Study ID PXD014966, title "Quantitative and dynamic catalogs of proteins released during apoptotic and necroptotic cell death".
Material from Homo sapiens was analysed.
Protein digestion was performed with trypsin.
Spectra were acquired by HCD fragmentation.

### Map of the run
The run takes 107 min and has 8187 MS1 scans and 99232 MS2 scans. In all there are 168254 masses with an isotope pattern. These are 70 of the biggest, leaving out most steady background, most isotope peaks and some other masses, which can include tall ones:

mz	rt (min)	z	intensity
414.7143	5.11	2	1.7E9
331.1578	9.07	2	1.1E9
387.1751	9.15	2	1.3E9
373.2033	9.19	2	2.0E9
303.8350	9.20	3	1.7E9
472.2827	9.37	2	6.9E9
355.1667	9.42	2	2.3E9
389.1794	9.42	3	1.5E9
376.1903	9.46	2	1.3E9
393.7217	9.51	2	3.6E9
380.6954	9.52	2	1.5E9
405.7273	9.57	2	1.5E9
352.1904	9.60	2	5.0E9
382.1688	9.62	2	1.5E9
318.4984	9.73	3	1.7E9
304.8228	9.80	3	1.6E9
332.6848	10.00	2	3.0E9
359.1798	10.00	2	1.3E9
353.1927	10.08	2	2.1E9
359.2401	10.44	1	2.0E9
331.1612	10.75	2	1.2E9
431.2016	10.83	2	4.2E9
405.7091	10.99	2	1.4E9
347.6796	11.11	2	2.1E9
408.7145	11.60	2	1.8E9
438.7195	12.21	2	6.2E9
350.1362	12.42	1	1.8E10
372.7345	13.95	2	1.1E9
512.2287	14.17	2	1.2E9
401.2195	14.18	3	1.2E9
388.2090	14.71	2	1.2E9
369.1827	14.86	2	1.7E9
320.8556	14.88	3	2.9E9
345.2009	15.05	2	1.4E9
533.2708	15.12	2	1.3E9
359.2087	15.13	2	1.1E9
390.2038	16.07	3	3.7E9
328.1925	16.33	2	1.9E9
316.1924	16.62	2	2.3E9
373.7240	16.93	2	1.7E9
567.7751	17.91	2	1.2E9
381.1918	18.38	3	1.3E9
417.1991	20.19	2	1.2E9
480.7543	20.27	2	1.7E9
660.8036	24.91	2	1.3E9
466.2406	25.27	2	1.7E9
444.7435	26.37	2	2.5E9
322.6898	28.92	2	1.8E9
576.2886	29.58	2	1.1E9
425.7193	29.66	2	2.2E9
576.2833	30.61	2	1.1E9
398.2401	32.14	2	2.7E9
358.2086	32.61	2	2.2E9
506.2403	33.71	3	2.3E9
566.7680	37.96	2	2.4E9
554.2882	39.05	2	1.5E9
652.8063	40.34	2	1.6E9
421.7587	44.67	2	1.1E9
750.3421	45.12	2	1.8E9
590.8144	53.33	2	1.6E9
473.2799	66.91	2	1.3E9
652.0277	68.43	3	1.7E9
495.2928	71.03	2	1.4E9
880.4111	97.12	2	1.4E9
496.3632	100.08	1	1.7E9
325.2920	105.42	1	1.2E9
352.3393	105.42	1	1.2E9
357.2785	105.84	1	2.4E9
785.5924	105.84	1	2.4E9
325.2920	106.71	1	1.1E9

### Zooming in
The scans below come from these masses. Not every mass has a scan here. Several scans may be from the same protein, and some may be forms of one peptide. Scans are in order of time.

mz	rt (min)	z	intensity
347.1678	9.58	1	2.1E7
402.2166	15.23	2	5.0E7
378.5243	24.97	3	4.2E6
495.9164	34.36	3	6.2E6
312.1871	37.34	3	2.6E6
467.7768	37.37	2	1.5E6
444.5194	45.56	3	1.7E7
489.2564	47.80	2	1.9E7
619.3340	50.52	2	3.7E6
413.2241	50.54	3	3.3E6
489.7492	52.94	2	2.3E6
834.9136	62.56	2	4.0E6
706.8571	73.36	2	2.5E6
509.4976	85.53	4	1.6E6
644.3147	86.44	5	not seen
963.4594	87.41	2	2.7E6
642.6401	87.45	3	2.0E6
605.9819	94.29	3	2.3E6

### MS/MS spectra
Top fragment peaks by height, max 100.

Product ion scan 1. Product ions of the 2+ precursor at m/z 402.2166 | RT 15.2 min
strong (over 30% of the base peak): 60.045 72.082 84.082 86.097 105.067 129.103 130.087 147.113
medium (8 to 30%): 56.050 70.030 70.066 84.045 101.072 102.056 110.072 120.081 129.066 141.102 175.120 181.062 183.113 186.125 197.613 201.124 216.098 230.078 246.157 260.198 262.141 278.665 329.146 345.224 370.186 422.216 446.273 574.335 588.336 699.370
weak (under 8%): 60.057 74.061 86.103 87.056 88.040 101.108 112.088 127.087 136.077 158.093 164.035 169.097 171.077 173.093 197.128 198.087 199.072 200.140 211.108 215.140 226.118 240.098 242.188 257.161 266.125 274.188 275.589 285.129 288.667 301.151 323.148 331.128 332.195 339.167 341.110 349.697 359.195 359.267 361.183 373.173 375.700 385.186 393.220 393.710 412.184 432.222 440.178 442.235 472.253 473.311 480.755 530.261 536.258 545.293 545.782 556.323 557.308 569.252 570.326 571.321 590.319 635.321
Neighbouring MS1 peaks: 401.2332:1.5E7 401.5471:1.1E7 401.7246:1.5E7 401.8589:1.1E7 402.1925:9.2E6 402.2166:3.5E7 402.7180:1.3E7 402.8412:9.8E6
Top candidate: SQDNVIK
Estimated probability: 0.99
Source protein: Exportin-2 (CSE1L, P55060)
Peak annotations:
a1 60.045
V immonium 72.082
Q-NH3 immonium 84.045
K-NH3 immonium 84.082
L/I immonium 86.097
N immonium 87.056
D immonium 88.040
Q immonium 101.072
K immonium 101.108
y1-H2O 129.103
y1-NH3 130.087
y1 147.113
b2-H2O 198.087
b2-NH3 199.072
b2 216.098
y2-H2O 242.188
y2 260.198
int DNV 329.146
b3 331.128
y6-H2O 2+ 349.697
y3 359.267
y4 473.311
y5-H2O 570.326
y5 588.336
y6-NH3 699.370

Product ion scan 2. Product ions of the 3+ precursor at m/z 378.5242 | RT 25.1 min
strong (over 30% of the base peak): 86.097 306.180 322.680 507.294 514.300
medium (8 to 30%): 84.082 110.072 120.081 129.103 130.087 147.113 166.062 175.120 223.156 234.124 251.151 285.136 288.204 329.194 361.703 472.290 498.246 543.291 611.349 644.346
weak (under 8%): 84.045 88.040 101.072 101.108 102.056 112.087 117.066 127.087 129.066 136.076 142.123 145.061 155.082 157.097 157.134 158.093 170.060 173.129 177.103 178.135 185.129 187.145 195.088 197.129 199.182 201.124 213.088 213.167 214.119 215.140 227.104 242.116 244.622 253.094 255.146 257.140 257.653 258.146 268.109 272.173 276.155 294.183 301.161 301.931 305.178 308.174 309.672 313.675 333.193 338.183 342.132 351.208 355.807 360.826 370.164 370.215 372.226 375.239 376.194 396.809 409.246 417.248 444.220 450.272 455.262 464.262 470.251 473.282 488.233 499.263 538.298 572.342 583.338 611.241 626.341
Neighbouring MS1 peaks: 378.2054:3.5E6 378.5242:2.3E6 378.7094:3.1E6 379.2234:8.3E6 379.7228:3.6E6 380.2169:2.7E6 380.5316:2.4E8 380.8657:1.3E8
Top candidate: LRNDFPDEK
Estimated probability: 0.98
Source protein: Glycerophosphodiester phosphodiesterase 1 (GDE1, Q9NZC3)
Peak annotations:
E-H2O immonium 84.045
K-NH3 immonium 84.082
L/I immonium 86.097
D immonium 88.040
K immonium 101.108
E immonium 102.056
R-NH3 immonium 112.087
F immonium 120.081
b2-NH3 2+ 127.087
y1-H2O 129.103
y1-NH3 130.087
y1 147.113
y4 2+ 244.622
y2-H2O 258.146
y2 276.155
y4 488.233
b4 499.263

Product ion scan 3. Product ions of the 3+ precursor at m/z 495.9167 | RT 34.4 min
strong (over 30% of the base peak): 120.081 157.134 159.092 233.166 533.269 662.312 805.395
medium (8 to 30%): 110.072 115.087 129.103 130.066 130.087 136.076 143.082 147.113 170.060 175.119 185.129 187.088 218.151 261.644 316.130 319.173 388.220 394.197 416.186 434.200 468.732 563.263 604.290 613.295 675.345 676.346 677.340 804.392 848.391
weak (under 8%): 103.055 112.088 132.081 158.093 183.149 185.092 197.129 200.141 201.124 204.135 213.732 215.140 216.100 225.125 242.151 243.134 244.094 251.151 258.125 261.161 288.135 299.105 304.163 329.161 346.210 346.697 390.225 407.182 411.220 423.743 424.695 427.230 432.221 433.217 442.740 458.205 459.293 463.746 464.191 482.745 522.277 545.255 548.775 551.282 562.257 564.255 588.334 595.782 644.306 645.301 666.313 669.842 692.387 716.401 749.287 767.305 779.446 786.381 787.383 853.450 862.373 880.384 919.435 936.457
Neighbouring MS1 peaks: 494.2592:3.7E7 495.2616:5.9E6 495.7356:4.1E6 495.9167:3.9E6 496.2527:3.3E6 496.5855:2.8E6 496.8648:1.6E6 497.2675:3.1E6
Top candidate: FLENEHQQ(+0.98)LQAK
Estimated probability: 0.90
Alternative assignments: FLENEHQ(+0.98)QLQAK (0.05)
The peaks do not settle the modification site.
Source protein: TRAF3-interacting JNK-activating modulator (TRAF3IP3, Q9Y228)
Peak annotations (top candidate):
H immonium 110.072
F immonium 120.081
y1-H2O 129.103
y1-NH3 130.087
y1 147.113
y2-H2O 200.141
y2-NH3 201.124
y2 218.151
a2 233.166
b2 261.161
y3 346.210
y7 2+ 427.230
y4 459.293
y8-H2O 2+ 482.745
y9 2+ 548.775
b9-NH3 2+ 562.257
y5 588.334
y10-H2O 2+ 604.290
y10 2+ 613.295
y11 2+ 669.842
y6 716.401
y7 853.450

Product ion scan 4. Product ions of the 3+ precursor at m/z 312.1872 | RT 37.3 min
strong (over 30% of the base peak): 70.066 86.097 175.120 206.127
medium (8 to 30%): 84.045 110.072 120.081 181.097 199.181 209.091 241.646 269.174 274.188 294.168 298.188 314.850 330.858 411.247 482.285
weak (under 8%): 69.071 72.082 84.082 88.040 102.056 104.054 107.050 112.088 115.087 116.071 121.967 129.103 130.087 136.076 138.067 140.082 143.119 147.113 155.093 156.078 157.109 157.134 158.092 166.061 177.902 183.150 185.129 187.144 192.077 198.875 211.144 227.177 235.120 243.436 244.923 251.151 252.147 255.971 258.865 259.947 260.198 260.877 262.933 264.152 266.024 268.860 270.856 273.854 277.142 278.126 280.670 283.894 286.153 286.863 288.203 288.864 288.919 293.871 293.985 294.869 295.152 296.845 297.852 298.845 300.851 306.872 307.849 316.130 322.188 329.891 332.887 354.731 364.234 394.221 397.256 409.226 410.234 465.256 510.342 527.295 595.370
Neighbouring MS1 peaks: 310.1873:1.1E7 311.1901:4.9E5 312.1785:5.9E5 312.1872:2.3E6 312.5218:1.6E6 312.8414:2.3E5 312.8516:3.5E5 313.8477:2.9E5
Top candidate: EPLLAHVR
Estimated probability: 0.99
Source protein: Symplekin (SYMPK, Q92797)
Peak annotations:
P immonium 70.066
V immonium 72.082
E-H2O immonium 84.045
L/I immonium 86.097
a1 102.056
H immonium 110.072
R-NH3 immonium 112.088
y1-H2O 157.109
int LA-CO 157.134
y1-NH3 158.092
y1 175.120
int PL-CO 183.150
int LA 185.129
int LL-CO 199.181
y3 2+ 206.127
b2-H2O 209.091
int PL 211.144
int LL 227.177
y4 2+ 241.646
y7 3+ 269.174
y2 274.188
y5 2+ 298.188
int LAH 322.188
y6 2+ 354.731
y3-NH3 394.221
y3 411.247
y4-NH3 465.256
y4 482.285
y5 595.370

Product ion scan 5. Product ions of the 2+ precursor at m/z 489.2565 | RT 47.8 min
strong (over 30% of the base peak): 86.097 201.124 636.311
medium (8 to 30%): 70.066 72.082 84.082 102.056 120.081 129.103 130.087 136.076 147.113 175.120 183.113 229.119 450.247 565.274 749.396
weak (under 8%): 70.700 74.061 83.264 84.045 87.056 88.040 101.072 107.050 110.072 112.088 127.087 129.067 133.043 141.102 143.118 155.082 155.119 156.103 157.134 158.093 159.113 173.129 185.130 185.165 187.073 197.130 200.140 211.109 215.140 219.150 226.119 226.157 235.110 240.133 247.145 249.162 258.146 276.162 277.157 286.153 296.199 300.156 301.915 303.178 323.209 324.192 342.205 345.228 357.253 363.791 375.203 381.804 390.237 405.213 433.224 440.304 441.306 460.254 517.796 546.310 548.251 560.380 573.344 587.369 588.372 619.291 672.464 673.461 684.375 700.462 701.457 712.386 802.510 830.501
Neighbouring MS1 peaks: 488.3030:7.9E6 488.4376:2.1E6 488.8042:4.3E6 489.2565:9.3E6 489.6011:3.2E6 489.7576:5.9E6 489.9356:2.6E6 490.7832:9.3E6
Top candidate: EVLADFQR
Estimated probability: 0.99
Source protein: Cartilage-associated protein (CRTAP, O75718)
Peak annotations:
V immonium 72.082
E-H2O immonium 84.045
L/I immonium 86.097
D immonium 88.040
Q immonium 101.072
a1 102.056
R-NH3 immonium 112.088
F immonium 120.081
int LA-CO 157.134
y1-NH3 158.093
y1 175.120
int LA 185.130
int AD 187.073
a2 201.124
b2-H2O 211.109
b2 229.119
y2-NH3 286.153
int LAD 300.156
y2 303.178
b3-H2O 324.192
b3 342.205
y6 2+ 375.203
y3-NH3 433.224
y3 450.247
y4-NH3 548.251
y4 565.274
y5-NH3 619.291
y5 636.311
y6 749.396

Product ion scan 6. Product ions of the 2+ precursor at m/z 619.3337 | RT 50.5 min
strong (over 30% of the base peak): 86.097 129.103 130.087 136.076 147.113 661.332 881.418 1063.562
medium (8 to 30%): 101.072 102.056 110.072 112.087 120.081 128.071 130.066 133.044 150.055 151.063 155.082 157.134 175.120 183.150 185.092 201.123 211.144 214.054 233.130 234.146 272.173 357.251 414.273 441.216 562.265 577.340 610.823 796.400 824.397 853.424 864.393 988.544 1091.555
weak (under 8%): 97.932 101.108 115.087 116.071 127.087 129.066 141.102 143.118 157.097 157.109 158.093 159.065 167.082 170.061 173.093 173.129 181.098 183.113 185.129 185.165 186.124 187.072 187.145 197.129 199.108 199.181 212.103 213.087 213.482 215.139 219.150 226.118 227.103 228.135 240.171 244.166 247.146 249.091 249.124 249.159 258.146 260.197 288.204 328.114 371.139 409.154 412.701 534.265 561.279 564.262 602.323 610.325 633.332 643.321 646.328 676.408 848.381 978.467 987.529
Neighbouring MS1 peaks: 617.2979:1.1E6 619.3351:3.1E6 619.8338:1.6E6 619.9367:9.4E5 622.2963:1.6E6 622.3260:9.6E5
Top candidate: REFEVYGPIK
Estimated probability: 0.99
Source protein: U1 small nuclear ribonucleoprotein 70 kDa (SNRNP70, P08621)
Peak annotations:
L/I immonium 86.097
K immonium 101.108
E immonium 102.056
R-NH3 immonium 112.087
F immonium 120.081
int GP-CO 127.087
y1-H2O 129.103
y1-NH3 130.087
Y immonium 136.076
y1 147.113
int GP 155.082
int PI-CO 183.150
int PI 211.144
y2 260.197
y3 357.251
b6 2+ 412.701
y4 414.273
b7 2+ 441.216
a4 534.265
b4 562.265
y5 577.340
p-H2O 2+ 610.325
p-NH3 2+ 610.823
b5-H2O 643.321
b5 661.332
y6 676.408
a6 796.400
b6 824.397
a7 853.424
b7-NH3 864.393
b7 881.418
b8 978.467
a9 1063.562
b9 1091.555

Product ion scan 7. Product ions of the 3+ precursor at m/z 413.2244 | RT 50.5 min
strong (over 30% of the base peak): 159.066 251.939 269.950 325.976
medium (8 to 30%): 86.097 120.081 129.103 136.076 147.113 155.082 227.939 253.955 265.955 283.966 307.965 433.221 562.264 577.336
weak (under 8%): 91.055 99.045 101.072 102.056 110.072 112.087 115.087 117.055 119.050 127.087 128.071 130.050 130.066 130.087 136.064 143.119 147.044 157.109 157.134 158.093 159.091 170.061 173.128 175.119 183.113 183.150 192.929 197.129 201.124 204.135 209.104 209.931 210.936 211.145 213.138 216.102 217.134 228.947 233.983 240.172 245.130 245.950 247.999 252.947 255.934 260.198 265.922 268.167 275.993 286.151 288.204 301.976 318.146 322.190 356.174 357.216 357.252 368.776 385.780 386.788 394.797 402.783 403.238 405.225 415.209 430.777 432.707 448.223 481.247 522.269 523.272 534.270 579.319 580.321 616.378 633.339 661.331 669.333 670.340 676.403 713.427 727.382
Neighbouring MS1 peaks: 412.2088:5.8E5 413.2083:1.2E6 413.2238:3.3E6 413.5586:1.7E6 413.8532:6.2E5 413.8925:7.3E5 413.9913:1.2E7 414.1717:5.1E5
The same neutral mass as scan 6, in a different charge state and at about the same time. Shared peaks include scan 6's b4, b5, y1, y2, y3, y5 and y6.
Top candidate: REFEVYGPIK
Estimated probability: 0.99
Source protein: U1 small nuclear ribonucleoprotein 70 kDa (SNRNP70, P08621)
Peak annotations:
L/I immonium 86.097
E immonium 102.056
R-NH3 immonium 112.087
F immonium 120.081
y1-H2O 129.103
y1-NH3 130.087
Y immonium 136.076
y1 147.113
y2 260.198
int GPI 268.167
b2 286.151
int YGP 318.146
y3 357.252
a3 405.225
b3-H2O 415.209
b3 433.221
a4 534.270
b4 562.264
y5 577.336
a5 633.339
b5 661.331
y6 676.403

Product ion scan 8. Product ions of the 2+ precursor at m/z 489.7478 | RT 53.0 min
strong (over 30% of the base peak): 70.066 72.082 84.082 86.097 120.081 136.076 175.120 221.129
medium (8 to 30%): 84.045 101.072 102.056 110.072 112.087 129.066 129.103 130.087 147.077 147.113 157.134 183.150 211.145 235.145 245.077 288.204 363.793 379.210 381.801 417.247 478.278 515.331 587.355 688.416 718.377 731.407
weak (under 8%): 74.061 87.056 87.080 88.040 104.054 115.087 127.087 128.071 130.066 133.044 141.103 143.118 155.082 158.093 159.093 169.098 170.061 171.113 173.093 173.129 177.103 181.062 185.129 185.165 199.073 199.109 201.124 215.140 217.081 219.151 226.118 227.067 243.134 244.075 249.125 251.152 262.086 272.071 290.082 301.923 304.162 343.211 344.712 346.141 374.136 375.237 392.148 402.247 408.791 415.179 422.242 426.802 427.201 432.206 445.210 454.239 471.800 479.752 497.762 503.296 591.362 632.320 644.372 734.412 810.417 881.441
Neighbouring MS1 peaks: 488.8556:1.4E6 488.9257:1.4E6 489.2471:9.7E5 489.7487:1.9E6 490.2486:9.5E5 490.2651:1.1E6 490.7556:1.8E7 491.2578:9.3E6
Top candidate: EDFVALER
Estimated probability: 0.70
Alternative assignments: EC(+57.02)PIVGFR picked at isotope +1 (0.05); something else (0.25)
More than one sequence is compatible with the scan.
Source protein: Ribonuclease H1 (RNASEH1, O60930), if the peptide is right
Peak annotations (top candidate):
V immonium 72.082
E-H2O immonium 84.045
L/I immonium 86.097
D immonium 88.040
a1 102.056
R-NH3 immonium 112.087
F immonium 120.081
y1-NH3 158.093
y1 175.120
a2 217.081
b2-H2O 227.067
b2 245.077
y2 304.162
b3-H2O 374.136
b3 392.148
y3 417.247
y5 587.355
y6 734.412
Apparently also in the isolation window: TFSEILNR (2+, m/z 490.26): b2 249.125, y3 402.247, y4 515.331, y5 644.372, y6 731.407

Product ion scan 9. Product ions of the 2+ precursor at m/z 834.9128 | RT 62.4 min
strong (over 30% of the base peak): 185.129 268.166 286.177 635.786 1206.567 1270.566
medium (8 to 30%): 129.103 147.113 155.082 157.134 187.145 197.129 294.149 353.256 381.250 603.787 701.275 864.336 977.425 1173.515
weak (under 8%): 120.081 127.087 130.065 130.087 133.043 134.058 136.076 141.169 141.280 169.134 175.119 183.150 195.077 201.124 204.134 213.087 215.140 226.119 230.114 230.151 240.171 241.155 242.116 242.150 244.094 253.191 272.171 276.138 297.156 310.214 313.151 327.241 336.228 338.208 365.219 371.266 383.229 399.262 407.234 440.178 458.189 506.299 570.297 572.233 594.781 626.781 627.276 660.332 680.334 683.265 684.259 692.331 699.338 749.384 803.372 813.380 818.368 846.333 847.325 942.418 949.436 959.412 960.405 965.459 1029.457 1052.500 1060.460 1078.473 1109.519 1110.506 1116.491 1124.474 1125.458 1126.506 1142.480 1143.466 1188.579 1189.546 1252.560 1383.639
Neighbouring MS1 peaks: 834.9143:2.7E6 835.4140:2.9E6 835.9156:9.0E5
Top candidate: ALTLPGSSENEYIM(+15.99)K
Estimated probability: 0.99
Source protein: Exportin-2 (CSE1L, P55060)
Peak annotations:
int PG-CO 127.087
y1-H2O 129.103
y1-NH3 130.087
Y immonium 136.076
y1 147.113
int PG 155.082
a2 157.134
b2 185.129
int LT-CO 187.145
int LT-H2O 197.129
int LT 215.140
y2-CH4SO 230.151
int PGS 242.116
int EN 244.094
b3-H2O 268.166
y2-H2O 276.138
b3 286.177
y2 294.149
a4 371.266
b4-H2O 381.250
b4 399.262
y3 407.234
int PGSSE 458.189
y4-CH4SO 506.299
y4 570.297
int PGSSEN 572.233
y11-CH4SO 2+ 603.787
y11-H2O 2+ 626.781
y11-NH3 2+ 627.276
y11 2+ 635.786
y12-CH4SO 2+ 660.332
y12 2+ 692.331
y5 699.338
y6-CH4SO 749.384
y6 813.380
y7 942.418
y8-CH4SO 965.459
y8 1029.457
y10-CH4SO 1109.519
y9 1116.491
y10 1173.515
y11-CH4SO 1206.567
y11-H2O 1252.560
y11 1270.566
y12 1383.639

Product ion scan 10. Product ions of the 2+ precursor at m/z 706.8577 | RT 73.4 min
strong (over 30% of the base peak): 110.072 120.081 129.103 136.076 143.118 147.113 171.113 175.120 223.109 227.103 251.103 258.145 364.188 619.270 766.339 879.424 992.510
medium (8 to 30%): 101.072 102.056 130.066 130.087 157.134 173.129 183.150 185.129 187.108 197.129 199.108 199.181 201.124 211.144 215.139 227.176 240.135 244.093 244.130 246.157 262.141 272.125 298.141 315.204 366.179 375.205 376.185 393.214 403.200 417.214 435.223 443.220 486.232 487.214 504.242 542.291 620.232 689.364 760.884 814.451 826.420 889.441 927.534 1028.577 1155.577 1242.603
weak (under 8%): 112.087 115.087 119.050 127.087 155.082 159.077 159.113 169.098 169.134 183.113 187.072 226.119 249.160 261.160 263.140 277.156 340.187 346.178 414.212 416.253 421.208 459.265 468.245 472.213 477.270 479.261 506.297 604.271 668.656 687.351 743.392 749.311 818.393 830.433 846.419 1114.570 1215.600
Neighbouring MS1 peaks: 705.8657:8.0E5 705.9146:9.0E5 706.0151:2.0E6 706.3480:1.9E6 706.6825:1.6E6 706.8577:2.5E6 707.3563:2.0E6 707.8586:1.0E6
Top candidate: AVSYLLFDQNDK
Estimated probability: 0.99
Source protein: Cartilage-associated protein (CRTAP, O75718)
Peak annotations:
Q immonium 101.072
F immonium 120.081
y1-H2O 129.103
y1-NH3 130.087
Y immonium 136.076
a2 143.118
y1 147.113
int VS-CO 159.113
int VS-H2O 169.098
b2 171.113
int VS 187.108
int LL-CO 199.181
int SY-CO 223.109
int LL 227.176
b3-H2O 240.135
int DQ 244.093
y2-H2O 244.130
int YL-CO 249.160
int SY 251.103
b3 258.145
int LF 261.160
y2 262.141
int YL 277.156
int SYL-H2O 346.178
int SYL 364.188
y3 376.185
a4 393.214
b4-H2O 403.200
b4 421.208
int SYLL 477.270
y4-H2O 486.232
y4-NH3 487.214
y4 504.242
y5 619.270
y6-NH3 749.311
y6 766.339
y7 879.424
y8 992.510
y9 1155.577
y10 1242.603

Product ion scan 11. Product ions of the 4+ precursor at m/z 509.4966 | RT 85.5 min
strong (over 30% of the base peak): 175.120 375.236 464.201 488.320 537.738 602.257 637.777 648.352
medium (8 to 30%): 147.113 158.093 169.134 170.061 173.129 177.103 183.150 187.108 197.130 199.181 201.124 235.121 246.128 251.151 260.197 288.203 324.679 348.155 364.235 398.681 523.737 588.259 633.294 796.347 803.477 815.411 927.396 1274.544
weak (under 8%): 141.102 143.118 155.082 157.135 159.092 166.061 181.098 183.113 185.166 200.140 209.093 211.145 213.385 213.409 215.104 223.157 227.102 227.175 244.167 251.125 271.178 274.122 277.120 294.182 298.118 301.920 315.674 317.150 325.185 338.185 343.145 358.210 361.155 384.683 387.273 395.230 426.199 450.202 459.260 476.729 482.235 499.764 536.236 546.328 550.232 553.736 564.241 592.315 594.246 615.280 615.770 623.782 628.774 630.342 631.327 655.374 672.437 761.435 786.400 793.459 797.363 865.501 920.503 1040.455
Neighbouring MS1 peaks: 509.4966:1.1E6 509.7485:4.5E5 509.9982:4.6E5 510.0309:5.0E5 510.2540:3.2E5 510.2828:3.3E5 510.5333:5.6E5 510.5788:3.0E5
Top candidate: PHFNHYMFEAIC(+57.02)LSIR
Estimated probability: 0.99
Source protein: Exportin-2 (CSE1L, P55060)
Peak annotations:
y1-NH3 158.093
int LS-CO 173.129
y1 175.120
int LS-H2O 183.113
int LS 201.124
b2 235.121
int IC(+57.02)-CO 246.128
y2-NH3 271.178
int IC(+57.02) 274.122
int FE 277.120
y2 288.203
y5-H2O 2+ 315.674
b5 2+ 317.150
y5 2+ 324.679
int C(+57.02)LS-H2O 343.145
int FEA 348.155
y3-NH3 358.210
int C(+57.02)LS 361.155
y3 375.236
b6 2+ 398.681
b7 2+ 464.201
y4 488.320
int HFNH 536.236
b8 2+ 537.738
b9 2+ 602.257
b5-H2O 615.280
b10-H2O 2+ 628.774
y5-H2O 630.342
y5-NH3 631.327
b5 633.294
b10 2+ 637.777
y5 648.352
y6 761.435
b6 796.347
b7 927.396
b10 1274.544

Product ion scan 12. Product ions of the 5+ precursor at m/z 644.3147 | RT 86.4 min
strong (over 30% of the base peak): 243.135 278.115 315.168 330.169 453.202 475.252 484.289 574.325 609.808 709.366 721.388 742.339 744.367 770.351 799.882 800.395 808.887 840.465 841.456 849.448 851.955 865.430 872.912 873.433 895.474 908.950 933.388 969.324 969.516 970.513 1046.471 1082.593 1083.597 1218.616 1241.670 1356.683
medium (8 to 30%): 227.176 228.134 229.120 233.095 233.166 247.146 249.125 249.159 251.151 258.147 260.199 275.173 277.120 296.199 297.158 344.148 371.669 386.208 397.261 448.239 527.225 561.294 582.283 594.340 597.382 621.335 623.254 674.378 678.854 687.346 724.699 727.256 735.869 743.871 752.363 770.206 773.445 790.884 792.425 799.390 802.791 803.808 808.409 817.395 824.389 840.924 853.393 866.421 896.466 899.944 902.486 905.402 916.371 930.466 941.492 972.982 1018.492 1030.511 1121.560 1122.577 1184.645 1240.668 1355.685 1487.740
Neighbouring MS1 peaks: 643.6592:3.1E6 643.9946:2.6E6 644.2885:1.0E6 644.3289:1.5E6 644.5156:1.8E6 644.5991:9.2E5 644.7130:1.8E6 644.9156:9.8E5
Top candidate: ANDHQGFYLLNSIIEHM(+15.99)PPESVDQYRK
Estimated probability: 0.90
Source protein: Exportin-2 (CSE1L, P55060)
Peak annotations:
y7 2+ 448.239
y14 3+ 582.283
y4 594.340
y10 2+ 609.808
b6 623.254
y5 709.366
y18 3+ 724.699
y14-CH4SO 2+ 840.924
y14 2+ 872.912
y7 895.474
b8-NH3 916.371
b8 933.388
y16 2+ 972.982
b9 1046.471
y9 1121.560
y10 1218.616

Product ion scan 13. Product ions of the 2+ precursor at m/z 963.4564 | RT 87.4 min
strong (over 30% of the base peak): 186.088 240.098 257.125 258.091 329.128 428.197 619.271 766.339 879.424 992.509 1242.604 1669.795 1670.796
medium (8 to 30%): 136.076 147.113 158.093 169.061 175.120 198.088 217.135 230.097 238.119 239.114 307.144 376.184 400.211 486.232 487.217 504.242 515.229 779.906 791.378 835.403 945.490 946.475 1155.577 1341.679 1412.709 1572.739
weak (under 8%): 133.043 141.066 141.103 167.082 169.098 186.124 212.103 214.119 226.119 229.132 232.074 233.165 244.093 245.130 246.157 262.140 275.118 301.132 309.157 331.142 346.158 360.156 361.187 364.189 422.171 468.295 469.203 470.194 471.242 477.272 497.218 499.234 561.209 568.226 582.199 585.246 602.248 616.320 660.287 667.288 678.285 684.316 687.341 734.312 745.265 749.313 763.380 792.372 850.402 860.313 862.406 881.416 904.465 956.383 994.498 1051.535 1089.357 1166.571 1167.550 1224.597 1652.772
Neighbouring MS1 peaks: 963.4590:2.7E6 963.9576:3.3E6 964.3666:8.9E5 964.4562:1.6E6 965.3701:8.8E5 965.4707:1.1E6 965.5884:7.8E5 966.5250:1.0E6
Compared with scan 10, the neutral mass is about 513.20 Da heavier. Recurring here: scan 10's y3, y4, y5, y6, y7, y8, y9 and y10. Moved by the same mass: that scan's b2 to 684.316 (b7 here).
Top candidate: NAAPC(+57.02)AVSYLLFDQNDK
Estimated probability: 0.99
Source protein: Cartilage-associated protein (CRTAP, O75718)
Peak annotations:
C(cam) immonium 133.043
Y immonium 136.076
int AP-CO 141.103
y1 147.113
a2 158.093
b2-NH3 169.061
int AP 169.098
b2 186.088
a3 229.132
int PC(+57.02)-CO 230.097
int C(+57.02)A 232.074
b3-H2O 239.114
b3-NH3 240.098
int DQ 244.093
b3 257.125
int PC(+57.02) 258.091
y2 262.140
int APC(+57.02) 329.128
int C(+57.02)AV 331.142
int SYL 364.189
y3 376.184
int PC(+57.02)AV 428.197
int SYLL 477.272
y4-H2O 486.232
y4-NH3 487.217
y4 504.242
int PC(+57.02)AVS 515.229
b6-NH3 568.226
b6 585.246
y5-NH3 602.248
y5 619.271
b7-NH3 667.288
b7 684.316
y6-NH3 749.313
y6 766.339
y14 2+ 835.403
y7 879.424
y8 992.509
y9 1155.577
y10-H2O 1224.597
y10 1242.604
y11 1341.679
y12 1412.709
y13 1572.739
y14-NH3 1652.772
y14 1669.795
y14 iso1 1670.796

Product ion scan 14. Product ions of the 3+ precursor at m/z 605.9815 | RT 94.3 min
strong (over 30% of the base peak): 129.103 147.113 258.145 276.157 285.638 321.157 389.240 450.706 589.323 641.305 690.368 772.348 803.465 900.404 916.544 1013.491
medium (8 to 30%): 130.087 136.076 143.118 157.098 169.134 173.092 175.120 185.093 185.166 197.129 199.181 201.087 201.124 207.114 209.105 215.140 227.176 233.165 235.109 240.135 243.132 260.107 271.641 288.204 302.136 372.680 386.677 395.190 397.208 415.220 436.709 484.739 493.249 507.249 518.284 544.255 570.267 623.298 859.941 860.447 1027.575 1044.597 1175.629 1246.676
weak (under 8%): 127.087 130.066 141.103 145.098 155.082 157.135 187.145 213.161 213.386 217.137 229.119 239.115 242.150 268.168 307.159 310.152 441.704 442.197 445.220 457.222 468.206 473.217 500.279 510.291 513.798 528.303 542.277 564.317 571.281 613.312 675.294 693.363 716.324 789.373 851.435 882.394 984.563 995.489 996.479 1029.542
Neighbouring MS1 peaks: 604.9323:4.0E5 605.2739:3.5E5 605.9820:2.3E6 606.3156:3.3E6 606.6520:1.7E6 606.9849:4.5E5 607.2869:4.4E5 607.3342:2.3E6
Top candidate: PSFTHAMQLLTAEIEK
Estimated probability: 0.99
Source protein: KH domain-containing, RNA-binding, signal transduction-associated protein 1 (KHDRBS1, Q07666)
Peak annotations:
y1-H2O 129.103
y2-NH3 2+ 130.066
y1-NH3 130.087
int TA-CO 145.098
y1 147.113
int TA-H2O 155.082
a2 157.098
int TA 173.092
b2 185.093
int LT-CO 187.145
int LT-H2O 197.129
int LL-CO 199.181
int AE 201.087
int SF-CO 207.114
int HA 209.105
int LT 215.140
int LL 227.176
int SF 235.109
int TH 239.115
int QL 242.150
int EI 243.132
y2-H2O 258.145
int MQ 260.107
y2 276.157
b5 2+ 285.638
int TAE 302.136
int THA 310.152
b6 2+ 321.157
b7 2+ 386.677
y3 389.240
int LTAE 415.220
b8-H2O 2+ 441.704
b8-NH3 2+ 442.197
b8 2+ 450.706
int FTHA 457.222
int HAMQ 468.206
int SFTH 473.217
b9 2+ 507.249
y9-H2O 2+ 513.798
y4 518.284
a5 542.277
b5 570.267
y5 589.323
a6 613.312
b6-H2O 623.298
b6 641.305
y6 690.368
b7 772.348
y15-NH3 2+ 851.435
y15 2+ 859.941
y15 2+ iso1 860.447
b8-H2O 882.394
b8 900.404
y8 916.544
b9-H2O 995.489
b9 1013.491
y9-NH3 1027.575
y9 1044.597
y10 1175.629
y11 1246.676

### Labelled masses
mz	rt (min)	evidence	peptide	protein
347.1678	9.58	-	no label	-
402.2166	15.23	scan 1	SQDNVIK	CSE1L
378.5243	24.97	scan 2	LRNDFPDEK	GDE1
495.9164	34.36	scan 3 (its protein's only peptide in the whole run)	FLENEHQQ(+0.98)LQAK (site uncertain)	TRAF3IP3 (rests on one peptide)
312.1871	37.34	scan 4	EPLLAHVR	SYMPK
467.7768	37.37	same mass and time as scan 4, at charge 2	EPLLAHVR	SYMPK
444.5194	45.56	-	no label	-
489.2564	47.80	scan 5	EVLADFQR	CRTAP
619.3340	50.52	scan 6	REFEVYGPIK	SNRNP70
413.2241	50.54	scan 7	REFEVYGPIK	SNRNP70
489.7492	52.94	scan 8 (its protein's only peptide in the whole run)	EDFVALER (uncertain)	RNASEH1, if the peptide is right (rests on one peptide)
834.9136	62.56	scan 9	ALTLPGSSENEYIM(+15.99)K	CSE1L
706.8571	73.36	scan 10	AVSYLLFDQNDK	CRTAP
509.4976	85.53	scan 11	PHFNHYMFEAIC(+57.02)LSIR	CSE1L
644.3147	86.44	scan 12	ANDHQGFYLLNSIIEHM(+15.99)PPESVDQYRK	CSE1L
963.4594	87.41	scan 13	NAAPC(+57.02)AVSYLLFDQNDK	CRTAP
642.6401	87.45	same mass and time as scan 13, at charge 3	NAAPC(+57.02)AVSYLLFDQNDK	CRTAP
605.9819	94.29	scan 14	PSFTHAMQLLTAEIEK	KHDRBS1

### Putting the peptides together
- Scans 1, 9, 11 and 12: 4 peptides of Exportin-2 (CSE1L, P55060). These scans cover residues 53-59, 560-574, 612-627 and 742-768 of its 971 residues.
- Scans 5, 10 and 13: 3 peptides of Cartilage-associated protein (CRTAP, O75718). These scans cover residues 137-144 and 313-329 of its 401 residues.